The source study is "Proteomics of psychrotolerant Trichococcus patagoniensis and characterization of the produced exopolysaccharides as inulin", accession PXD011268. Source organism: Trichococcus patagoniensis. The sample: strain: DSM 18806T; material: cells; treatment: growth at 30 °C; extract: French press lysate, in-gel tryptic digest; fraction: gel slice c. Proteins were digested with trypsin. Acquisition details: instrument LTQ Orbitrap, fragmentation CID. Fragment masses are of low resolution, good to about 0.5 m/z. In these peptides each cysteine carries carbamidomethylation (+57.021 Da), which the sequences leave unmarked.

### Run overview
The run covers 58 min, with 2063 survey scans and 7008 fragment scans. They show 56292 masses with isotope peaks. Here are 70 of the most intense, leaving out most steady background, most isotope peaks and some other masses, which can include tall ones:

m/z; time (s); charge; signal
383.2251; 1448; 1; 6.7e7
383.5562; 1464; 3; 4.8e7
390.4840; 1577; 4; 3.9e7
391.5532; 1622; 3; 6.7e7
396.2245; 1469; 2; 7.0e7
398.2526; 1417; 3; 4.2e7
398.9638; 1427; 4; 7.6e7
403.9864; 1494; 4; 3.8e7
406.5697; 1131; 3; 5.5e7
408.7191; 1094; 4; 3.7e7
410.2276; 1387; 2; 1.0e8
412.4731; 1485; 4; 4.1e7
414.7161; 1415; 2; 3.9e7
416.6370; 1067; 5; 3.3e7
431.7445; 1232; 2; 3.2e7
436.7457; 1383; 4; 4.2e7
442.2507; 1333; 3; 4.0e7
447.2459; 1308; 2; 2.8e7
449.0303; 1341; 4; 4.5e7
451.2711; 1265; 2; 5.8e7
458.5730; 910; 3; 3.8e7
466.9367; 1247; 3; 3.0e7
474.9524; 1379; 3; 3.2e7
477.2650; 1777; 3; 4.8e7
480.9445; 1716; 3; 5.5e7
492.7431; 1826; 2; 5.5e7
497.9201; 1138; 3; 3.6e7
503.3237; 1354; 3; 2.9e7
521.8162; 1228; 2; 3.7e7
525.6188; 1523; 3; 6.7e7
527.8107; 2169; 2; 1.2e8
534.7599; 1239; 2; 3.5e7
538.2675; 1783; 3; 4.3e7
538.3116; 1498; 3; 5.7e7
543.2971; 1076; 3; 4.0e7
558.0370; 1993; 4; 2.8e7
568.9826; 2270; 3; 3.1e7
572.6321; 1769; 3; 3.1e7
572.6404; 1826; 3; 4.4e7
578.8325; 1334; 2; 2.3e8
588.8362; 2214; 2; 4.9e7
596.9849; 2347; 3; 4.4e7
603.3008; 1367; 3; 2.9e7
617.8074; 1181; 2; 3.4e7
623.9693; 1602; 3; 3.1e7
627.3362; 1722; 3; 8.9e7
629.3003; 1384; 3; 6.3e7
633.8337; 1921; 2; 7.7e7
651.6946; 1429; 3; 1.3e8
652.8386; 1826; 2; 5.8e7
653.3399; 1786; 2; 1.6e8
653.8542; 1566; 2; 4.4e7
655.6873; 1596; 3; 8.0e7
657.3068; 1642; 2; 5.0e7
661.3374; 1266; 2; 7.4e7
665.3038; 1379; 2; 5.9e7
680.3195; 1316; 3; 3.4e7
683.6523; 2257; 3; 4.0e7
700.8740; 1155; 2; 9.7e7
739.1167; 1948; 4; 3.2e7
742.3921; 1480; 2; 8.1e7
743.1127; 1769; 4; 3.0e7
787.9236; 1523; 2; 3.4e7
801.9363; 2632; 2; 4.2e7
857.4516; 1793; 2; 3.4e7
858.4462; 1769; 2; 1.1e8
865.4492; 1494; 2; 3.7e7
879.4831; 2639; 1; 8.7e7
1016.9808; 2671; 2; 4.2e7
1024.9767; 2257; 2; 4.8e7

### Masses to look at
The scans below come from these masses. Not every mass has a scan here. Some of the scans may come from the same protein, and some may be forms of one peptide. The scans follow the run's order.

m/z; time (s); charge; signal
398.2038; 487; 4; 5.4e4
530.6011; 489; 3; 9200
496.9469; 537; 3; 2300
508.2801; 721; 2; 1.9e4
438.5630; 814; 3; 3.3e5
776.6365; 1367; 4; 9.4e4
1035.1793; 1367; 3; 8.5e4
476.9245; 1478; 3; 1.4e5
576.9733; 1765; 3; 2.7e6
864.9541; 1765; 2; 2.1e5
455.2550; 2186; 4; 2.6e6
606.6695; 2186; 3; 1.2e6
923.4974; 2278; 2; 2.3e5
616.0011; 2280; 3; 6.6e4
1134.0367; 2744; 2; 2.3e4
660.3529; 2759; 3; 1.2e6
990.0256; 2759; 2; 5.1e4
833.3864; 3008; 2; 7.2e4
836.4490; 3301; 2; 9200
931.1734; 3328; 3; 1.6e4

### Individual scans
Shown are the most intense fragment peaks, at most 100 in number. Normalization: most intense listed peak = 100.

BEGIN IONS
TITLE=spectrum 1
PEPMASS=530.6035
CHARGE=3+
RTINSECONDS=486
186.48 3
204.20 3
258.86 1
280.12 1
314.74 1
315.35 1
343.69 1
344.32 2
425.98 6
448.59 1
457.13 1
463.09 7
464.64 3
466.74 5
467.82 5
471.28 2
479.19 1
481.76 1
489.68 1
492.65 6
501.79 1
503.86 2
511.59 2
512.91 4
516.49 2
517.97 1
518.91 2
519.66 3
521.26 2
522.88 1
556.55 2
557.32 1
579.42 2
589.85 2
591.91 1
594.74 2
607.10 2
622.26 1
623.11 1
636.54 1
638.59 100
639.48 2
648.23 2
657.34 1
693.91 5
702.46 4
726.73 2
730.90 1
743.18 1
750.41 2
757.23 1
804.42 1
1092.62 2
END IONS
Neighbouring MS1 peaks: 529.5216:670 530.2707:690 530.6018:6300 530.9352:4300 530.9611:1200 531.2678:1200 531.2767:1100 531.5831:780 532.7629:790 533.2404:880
Hits:
* DAQPMDKPKTTTTR [99%]
Interpreted peaks: 466.74: y8++; 589.85: y10++; 638.59: y11++; 425.98: y11+++; 702.46: y12++

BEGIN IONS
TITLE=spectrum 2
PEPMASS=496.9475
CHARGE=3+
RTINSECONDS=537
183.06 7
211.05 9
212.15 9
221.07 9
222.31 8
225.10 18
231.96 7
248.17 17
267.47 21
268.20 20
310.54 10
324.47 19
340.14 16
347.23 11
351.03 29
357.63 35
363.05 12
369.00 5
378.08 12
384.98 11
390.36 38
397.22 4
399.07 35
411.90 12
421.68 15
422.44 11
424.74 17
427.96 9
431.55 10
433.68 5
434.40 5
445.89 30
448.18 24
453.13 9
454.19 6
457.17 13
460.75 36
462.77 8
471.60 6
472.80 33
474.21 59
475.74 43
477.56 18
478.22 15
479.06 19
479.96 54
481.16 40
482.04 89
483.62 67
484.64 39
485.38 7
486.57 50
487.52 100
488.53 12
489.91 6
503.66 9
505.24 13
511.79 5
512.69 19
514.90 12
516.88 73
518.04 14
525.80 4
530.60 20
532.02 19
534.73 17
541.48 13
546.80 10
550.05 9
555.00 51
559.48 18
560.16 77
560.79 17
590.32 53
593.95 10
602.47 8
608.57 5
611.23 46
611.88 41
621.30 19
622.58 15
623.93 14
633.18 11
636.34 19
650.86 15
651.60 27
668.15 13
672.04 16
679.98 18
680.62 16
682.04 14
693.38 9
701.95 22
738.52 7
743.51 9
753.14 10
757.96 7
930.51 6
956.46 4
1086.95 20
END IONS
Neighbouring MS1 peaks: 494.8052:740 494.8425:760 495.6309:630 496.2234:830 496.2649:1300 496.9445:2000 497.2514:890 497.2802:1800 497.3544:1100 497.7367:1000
Hits: no confident match

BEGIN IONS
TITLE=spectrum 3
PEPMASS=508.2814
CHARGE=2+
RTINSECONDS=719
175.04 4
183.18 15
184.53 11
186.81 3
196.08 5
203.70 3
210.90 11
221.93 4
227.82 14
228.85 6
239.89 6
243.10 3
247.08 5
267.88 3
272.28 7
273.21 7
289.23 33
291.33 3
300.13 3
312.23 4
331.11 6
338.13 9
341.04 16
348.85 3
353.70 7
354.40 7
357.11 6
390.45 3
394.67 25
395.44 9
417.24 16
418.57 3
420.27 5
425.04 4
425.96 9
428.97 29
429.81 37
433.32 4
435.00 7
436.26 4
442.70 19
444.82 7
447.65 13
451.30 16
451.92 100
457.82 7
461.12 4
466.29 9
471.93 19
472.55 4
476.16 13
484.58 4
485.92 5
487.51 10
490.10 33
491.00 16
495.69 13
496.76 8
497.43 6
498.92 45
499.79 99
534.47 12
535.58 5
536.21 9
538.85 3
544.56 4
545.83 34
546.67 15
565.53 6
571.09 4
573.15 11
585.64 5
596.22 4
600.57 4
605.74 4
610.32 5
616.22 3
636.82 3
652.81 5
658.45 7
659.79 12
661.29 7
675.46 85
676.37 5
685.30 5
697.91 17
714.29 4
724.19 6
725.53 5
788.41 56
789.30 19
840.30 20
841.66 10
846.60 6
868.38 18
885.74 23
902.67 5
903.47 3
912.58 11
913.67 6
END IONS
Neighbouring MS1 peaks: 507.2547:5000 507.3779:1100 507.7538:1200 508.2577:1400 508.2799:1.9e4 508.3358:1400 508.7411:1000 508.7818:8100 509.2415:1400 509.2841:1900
Hits:
* INLEEKNR [99%]
Interpreted peaks: 175.04: y1; 289.23: y2; 417.24: y3; 675.46: y5; 338.13: y5++; 788.41: y6; 394.67: y6++; 451.92: y7++; 341.04: b3; 498.92: p-H2O++; 676.37: y5 isotope; 789.30: y6 isotope

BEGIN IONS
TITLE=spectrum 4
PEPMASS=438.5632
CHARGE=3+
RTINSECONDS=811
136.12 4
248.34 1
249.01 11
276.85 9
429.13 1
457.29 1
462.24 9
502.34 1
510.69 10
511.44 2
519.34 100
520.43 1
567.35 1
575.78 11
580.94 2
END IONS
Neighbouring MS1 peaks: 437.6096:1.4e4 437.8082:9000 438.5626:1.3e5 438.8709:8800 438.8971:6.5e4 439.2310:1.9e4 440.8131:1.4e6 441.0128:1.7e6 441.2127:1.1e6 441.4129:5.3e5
Hits:
* YLNGNAHQLQR [90%]
Interpreted peaks: 462.24: y8++; 519.34: y9++; 575.78: y10++; 249.01: a2; 510.69: y9-NH3++ or y9-H2O++

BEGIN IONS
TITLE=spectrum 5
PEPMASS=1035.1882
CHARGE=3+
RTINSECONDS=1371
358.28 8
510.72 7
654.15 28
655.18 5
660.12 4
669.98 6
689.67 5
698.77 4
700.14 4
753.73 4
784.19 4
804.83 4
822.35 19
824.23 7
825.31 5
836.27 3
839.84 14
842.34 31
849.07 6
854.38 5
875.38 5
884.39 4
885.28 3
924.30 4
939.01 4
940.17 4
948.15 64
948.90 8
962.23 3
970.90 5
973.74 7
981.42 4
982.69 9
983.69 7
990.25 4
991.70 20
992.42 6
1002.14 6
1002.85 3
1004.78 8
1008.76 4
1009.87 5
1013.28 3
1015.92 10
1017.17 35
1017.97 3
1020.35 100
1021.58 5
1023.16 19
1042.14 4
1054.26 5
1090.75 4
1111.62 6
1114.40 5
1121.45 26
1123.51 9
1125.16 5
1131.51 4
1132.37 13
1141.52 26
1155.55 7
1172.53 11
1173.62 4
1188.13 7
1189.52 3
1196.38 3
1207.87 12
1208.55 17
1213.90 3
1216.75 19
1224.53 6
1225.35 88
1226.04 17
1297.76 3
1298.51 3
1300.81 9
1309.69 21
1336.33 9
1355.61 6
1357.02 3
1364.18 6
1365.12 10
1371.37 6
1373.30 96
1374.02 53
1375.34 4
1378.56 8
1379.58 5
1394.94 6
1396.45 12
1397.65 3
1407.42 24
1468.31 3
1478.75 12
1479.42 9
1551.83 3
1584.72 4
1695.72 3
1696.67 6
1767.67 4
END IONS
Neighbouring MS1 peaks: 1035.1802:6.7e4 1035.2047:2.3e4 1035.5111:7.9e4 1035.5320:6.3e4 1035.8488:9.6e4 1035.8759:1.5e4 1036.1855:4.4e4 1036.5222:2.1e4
Hits:
* EANREELPADATVQTAAQSTPTPAPAQPNK [99%]
Interpreted peaks: 654.15: y6; 822.35: y8; 1020.35: y10; 1121.45: y11; 1208.55: y12; 1336.33: y13; 1407.42: y14; 854.38: y17++; 1131.51: y23++; 1188.13: y24++; 842.34: b7; 1196.38: b11; 1396.45: b13; 1696.67: b16; 1767.67: b17; 884.39: b17++; 948.15: b18++; 991.70: b19++; 1141.52: b22++; 1225.35: b24++; 1309.69: b26++; 1373.30: b27++; 1479.42: b29++; 824.23: b7-H2O; 1378.56: b13-H2O; 839.84: b16-H2O++; 1132.37: b22-H2O++; 1216.75: b24-H2O++; 1365.12: b27-NH3++ or b27-H2O++; 1478.75: y15 or y29-H2O++; 655.18: y6 isotope

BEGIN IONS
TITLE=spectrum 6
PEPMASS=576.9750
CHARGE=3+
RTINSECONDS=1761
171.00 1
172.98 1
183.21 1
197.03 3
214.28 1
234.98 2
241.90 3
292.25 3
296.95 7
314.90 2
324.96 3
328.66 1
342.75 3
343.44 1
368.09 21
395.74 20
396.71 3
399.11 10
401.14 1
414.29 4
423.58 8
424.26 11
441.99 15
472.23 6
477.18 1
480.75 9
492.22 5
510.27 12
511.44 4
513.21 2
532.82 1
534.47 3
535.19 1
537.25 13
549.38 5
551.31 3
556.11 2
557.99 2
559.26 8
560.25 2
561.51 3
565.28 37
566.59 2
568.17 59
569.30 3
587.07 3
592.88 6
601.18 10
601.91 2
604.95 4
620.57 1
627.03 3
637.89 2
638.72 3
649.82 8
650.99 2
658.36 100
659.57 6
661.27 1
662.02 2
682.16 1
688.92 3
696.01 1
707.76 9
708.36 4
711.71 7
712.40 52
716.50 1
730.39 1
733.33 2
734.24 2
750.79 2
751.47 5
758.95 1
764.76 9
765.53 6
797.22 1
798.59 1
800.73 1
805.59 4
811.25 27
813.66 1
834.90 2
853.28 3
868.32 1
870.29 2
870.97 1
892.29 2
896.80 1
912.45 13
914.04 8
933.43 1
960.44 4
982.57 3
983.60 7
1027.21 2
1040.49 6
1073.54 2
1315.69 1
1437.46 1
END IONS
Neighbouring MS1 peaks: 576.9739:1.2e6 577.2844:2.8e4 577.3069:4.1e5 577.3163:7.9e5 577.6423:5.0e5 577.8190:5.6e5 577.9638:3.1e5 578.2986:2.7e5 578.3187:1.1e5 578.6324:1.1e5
Hits:
* EANVNQLYLTHISAR [99%]
Interpreted peaks: 292.25: y5++; 342.75: y6++; 399.11: y7++; 960.44: y8; 480.75: y8++; 1073.54: y9; 537.25: y9++; 601.18: y10++; 658.36: y11++; 707.76: y12++; 764.76: y13++; 414.29: b4; 510.27: b5-H2O; 751.47: b7-H2O; 565.28: b10-H2O++ or y5-H2O; 511.44: b5-H2O isotope

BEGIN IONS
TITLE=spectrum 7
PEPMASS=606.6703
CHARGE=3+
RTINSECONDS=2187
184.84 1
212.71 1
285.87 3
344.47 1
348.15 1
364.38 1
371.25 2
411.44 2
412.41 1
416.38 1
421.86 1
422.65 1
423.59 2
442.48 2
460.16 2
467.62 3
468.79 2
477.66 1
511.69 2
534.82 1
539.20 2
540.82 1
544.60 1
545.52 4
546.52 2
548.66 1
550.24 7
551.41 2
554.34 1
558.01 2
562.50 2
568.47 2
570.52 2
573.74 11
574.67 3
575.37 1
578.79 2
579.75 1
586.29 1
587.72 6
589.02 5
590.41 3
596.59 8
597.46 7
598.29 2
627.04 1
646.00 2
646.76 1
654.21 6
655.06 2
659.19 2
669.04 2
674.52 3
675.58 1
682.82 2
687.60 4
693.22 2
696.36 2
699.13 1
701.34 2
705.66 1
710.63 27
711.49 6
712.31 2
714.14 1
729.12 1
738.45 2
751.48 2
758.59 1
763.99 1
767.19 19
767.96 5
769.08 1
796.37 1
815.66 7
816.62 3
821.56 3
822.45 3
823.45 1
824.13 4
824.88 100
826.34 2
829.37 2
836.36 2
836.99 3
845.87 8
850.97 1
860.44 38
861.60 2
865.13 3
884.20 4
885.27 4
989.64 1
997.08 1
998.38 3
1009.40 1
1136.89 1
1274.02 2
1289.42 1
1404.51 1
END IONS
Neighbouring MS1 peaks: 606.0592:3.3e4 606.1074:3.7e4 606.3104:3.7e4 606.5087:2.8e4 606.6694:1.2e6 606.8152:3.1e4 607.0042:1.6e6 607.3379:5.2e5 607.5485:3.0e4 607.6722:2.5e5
Hits:
* VADLLDKEIFEERLK [99%]
Interpreted peaks: 467.62: y7++; 710.63: y11++; 767.19: y12++; 824.88: y13++; 860.44: y14++; 573.74: y14+++; 285.87: b3; 884.20: b8

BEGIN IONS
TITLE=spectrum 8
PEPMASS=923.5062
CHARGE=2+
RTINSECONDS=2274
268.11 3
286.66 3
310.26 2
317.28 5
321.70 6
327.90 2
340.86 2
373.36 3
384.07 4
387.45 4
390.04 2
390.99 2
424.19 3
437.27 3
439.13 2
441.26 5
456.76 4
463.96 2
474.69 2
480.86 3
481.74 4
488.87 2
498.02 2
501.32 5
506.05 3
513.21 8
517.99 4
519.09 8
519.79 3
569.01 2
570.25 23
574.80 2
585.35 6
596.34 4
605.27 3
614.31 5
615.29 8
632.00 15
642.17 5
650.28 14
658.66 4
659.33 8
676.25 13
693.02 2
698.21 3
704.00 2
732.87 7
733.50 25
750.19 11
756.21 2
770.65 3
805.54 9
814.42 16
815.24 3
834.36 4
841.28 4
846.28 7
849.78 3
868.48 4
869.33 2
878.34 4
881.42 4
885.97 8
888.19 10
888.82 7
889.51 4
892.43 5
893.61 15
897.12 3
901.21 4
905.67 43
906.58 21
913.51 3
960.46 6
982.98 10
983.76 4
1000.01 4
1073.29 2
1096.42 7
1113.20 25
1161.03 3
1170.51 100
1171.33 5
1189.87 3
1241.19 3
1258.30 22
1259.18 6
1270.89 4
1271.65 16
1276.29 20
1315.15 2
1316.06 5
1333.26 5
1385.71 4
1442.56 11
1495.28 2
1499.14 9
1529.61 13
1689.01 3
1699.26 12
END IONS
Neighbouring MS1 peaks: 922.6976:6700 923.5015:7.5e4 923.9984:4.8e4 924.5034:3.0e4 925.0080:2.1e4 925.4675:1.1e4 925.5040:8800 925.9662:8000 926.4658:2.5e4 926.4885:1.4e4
Hits:
* AFQGGNTPLNIYGPVGIK [90%]
Interpreted peaks: 513.21: y5; 570.25: y6; 733.50: y7; 846.28: y8; 960.46: y9; 1170.51: y11; 1271.65: y12; 1385.71: y13; 1442.56: y14; 750.19: y15++; 814.42: y16++; 888.19: y17++; 676.25: b7; 1113.20: b11; 1276.29: b12; 1529.61: b15; 805.54: y16-H2O++; 659.33: b7-NH3; 756.21: b8-NH3; 1096.42: b11-NH3; 1258.30: b12-H2O; 1171.33: y11 isotope; 1259.18: b12-H2O isotope

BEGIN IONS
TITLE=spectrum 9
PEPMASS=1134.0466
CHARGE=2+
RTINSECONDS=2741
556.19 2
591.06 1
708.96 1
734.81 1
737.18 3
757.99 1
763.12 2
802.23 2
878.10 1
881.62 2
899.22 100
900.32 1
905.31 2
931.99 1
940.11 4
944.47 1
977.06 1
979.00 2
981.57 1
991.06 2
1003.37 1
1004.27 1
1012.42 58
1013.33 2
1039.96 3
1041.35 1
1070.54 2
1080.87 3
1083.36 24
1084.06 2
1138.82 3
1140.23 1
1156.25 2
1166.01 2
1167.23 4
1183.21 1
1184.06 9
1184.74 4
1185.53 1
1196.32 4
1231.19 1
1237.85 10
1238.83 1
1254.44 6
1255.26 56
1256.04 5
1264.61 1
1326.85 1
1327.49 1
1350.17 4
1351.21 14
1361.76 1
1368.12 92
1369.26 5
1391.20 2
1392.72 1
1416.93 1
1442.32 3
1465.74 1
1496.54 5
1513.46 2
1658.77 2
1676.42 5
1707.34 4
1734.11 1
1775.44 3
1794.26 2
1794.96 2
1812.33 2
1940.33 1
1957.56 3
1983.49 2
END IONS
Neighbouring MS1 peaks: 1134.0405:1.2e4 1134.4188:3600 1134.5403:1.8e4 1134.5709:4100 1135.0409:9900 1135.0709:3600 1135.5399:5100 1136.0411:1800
Hits:
* NVDYVYADMLALPNQSYYK [99%]
Interpreted peaks: 899.22: y7; 1012.42: y8; 1083.36: y9; 1196.32: y10; 1442.32: y12; 1676.42: y14; 1775.44: y15; 940.11: b8; 1184.06: b10; 1255.26: b11; 1707.34: b15; 1957.56: b17; 1496.54: y13-NH3; 737.18: b6-NH3; 1167.23: b10-NH3; 1350.17: b12-H2O; 1351.21: b12-NH3; 1156.25: a10; 900.32: y7 isotope; 1013.33: y8 isotope

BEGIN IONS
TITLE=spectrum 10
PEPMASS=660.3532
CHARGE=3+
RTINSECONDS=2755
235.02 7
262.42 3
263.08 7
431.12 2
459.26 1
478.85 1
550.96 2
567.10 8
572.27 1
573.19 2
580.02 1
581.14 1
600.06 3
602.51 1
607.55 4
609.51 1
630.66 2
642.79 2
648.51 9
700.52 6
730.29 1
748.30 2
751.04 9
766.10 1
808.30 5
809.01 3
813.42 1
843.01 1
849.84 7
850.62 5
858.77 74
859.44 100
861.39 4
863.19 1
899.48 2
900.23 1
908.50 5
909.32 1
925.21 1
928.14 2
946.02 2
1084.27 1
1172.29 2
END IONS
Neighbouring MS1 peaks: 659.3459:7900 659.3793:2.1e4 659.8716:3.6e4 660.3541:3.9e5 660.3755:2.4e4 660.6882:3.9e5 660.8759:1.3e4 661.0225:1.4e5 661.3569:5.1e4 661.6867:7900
Hits:
* YVTDTSVILNDVLDAGKR [90%]
Interpreted peaks: 550.96: y10++; 607.55: y11++; 700.52: y13++; 751.04: y14++; 808.30: y15++; 859.44: y16++; 573.19: y16+++; 908.50: y17++; 263.08: b2; 861.39: b8-H2O; 235.02: a2

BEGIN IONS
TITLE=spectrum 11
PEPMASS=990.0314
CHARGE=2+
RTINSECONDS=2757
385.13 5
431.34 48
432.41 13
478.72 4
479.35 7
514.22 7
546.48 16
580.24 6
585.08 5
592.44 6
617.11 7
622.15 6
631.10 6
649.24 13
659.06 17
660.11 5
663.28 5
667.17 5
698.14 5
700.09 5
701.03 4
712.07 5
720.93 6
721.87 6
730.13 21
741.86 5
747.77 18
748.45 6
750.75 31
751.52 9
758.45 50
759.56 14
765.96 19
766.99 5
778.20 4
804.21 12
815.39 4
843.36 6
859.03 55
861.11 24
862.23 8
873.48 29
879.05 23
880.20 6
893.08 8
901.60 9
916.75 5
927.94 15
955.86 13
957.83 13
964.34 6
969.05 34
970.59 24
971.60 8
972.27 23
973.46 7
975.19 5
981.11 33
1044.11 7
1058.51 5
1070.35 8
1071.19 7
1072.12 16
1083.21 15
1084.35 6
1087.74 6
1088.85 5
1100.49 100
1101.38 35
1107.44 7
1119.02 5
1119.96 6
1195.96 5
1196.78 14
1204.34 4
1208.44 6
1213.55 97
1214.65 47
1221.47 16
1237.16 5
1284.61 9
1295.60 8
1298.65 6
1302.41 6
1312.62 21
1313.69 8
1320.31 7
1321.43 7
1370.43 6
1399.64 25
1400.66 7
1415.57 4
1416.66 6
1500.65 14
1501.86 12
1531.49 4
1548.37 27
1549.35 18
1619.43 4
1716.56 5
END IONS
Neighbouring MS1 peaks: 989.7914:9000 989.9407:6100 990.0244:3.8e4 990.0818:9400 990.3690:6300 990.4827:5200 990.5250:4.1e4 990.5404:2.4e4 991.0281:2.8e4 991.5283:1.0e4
Hits:
* YVTDTSVILNDVLDAGKR [99%]
Interpreted peaks: 431.34: y4; 659.06: y6; 758.45: y7; 873.48: y8; 1100.49: y10; 1213.55: y11; 1312.62: y12; 1399.64: y13; 1500.65: y14; 750.75: y14++; 859.03: y16++; 580.24: b5; 667.17: b6; 1221.47: b11; 1295.60: y12-NH3; 649.24: b6-H2O; 861.11: b8-H2O; 1204.34: b11-NH3; 1302.41: b12-H2O; 1415.57: b13-H2O; 1416.66: b13-NH3; 1531.49: b14-NH3; 981.11: p-H2O++; 432.41: y4 isotope; 660.11: y6 isotope; 759.56: y7 isotope; 862.23: b8-H2O isotope; 1101.38: y10 isotope; 1214.65: y11 isotope; 1313.69: y12 isotope; 1400.66: y13 isotope

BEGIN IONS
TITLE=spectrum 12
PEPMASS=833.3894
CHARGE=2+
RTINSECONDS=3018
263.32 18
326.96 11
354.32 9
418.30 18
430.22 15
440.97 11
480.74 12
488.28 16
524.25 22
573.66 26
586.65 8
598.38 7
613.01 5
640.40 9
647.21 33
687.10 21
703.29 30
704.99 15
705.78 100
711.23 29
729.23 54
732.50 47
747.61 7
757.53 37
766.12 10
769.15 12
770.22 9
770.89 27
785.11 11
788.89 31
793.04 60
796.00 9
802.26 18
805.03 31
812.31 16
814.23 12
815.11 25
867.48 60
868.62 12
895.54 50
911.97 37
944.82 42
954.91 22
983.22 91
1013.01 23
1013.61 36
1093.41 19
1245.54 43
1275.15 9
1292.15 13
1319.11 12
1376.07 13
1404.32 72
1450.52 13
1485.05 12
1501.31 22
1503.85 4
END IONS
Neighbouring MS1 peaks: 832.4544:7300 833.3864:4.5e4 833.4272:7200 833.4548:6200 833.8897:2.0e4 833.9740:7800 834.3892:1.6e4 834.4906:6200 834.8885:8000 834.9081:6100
Hits:
* VGDGPFPTELFDEVGS [65%]
Interpreted peaks: 766.12: y7; 895.54: y8; 1093.41: y10; 1013.61: b10; 1404.32: b13; 1503.85: b14

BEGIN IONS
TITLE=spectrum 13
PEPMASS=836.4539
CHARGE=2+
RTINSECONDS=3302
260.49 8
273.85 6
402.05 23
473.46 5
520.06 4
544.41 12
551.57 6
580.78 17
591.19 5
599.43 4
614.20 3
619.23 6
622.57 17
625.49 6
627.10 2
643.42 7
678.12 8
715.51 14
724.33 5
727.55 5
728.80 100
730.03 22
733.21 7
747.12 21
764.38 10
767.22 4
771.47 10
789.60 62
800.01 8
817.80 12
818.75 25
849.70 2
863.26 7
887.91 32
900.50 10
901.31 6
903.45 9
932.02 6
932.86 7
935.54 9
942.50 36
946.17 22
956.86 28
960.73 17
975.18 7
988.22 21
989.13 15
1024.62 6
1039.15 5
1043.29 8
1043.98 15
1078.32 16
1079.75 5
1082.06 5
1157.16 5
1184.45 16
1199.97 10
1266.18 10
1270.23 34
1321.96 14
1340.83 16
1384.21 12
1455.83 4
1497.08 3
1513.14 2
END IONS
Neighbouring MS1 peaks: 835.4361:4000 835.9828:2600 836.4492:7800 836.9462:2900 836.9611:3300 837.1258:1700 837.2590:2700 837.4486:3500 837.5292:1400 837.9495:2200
Hits:
* SADTLEIIENIANLR [45%]
* ADSLSIGQQQRVAAAR via the M+1 peak [20%]
The evidence is split between these peptides.
Interpreted peaks under the best match: 402.05: y3; 942.50: y8; 1184.45: y10; 273.85: b3; 1270.23: b12

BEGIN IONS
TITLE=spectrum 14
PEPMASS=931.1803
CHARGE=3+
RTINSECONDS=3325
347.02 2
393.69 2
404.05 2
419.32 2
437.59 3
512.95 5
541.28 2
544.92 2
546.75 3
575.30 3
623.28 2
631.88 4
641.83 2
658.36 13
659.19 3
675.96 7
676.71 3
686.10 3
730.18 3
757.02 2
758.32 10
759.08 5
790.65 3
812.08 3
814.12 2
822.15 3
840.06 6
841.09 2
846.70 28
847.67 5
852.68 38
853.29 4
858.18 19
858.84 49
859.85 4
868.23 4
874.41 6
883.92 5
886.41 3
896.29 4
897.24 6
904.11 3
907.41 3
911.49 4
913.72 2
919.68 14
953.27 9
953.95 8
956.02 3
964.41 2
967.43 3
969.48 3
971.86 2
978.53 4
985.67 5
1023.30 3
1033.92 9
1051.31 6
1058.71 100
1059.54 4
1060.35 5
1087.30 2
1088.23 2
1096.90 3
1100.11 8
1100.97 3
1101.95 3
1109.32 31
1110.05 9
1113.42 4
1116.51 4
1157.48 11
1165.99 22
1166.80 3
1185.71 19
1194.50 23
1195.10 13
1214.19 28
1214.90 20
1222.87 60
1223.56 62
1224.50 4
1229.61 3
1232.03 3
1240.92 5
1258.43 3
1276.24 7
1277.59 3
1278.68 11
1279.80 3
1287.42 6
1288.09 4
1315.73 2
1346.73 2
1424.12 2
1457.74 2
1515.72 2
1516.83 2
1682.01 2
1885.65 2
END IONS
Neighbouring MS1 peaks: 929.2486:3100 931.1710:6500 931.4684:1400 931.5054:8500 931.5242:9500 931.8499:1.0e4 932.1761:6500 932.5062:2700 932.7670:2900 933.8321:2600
Hits:
* AFQGGNTPLNIYGPVGIKEFVLTSLR [99%]
Interpreted peaks: 964.41: y8; 730.18: y13++; 758.32: y14++; 840.06: y15++; 953.27: y17++; 1058.71: y19++; 1109.32: y20++; 1165.99: y21++; 1194.50: y22++; 1223.56: y23++; 1287.42: y24++; 858.84: y24+++; 404.05: b4; 575.30: b6; 886.41: b9; 1113.42: b11; 1185.71: y22-H2O++; 1214.19: y23-H2O++; 852.68: y24-H2O+++; 658.36: b7-H2O or b13-H2O++; 1157.48: y21-H2O++ or y21-NH3++; 1278.68: y24-NH3++ or y24-H2O++

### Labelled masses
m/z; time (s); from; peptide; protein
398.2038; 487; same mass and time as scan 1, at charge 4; DAQPMDKPKTTTTR; Uncharacterized protein YutD (A0A2T5IJ31)
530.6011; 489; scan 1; DAQPMDKPKTTTTR; Uncharacterized protein YutD (A0A2T5IJ31)
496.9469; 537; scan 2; unknown; -
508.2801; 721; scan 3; INLEEKNR; purA
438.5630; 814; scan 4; YLNGNAHQLQR; rnz
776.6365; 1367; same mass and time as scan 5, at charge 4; EANREELPADATVQTAAQSTPTPAPAQPNK; Uncharacterized protein YutD (A0A2T5IJ31)
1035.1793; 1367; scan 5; EANREELPADATVQTAAQSTPTPAPAQPNK; Uncharacterized protein YutD (A0A2T5IJ31)
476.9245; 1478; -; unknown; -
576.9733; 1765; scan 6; EANVNQLYLTHISAR; rnz
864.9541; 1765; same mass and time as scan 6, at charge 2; EANVNQLYLTHISAR; rnz
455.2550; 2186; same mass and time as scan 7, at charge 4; VADLLDKEIFEERLK; purA
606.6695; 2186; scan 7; VADLLDKEIFEERLK; purA
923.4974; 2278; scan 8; AFQGGNTPLNIYGPVGIK; rnz
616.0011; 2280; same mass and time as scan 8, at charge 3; AFQGGNTPLNIYGPVGIK; rnz
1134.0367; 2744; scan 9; NVDYVYADMLALPNQSYYK; ATP phosphoribosyltransferase regulatory subunit (A0A2T5IDA1)
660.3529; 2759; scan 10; YVTDTSVILNDVLDAGKR; purA
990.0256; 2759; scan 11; YVTDTSVILNDVLDAGKR; purA
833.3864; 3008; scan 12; VGDGPFPTELFDEVGS (uncertain); purA, if the peptide is right
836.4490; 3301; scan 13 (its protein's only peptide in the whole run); SADTLEIIENIANLR (only a guess); RpiR family transcriptional regulator (A0A2T5IHF0), if the peptide is right (rests on one peptide)
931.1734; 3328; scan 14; AFQGGNTPLNIYGPVGIKEFVLTSLR; rnz

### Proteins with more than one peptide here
- Scans 1 and 5: 2 peptides of Uncharacterized protein YutD (C8U37_112110, A0A2T5IJ31). These scans cover residues 155-184 and 212-225 of its 241 residues.
- Scans 3, 7, 10 and 11: 3 peptides of Adenylosuccinate synthetase (purA, A0A2T5IIK4). These scans cover residues 147-169 and 199-216 of its 287 residues. Scan 12 may belong here too.
- Scans 4, 6, 8 and 14: 4 peptides of Ribonuclease Z (rnz, A0A2T5IKC1). These scans cover residues 80-105 and 260-285 of its 309 residues.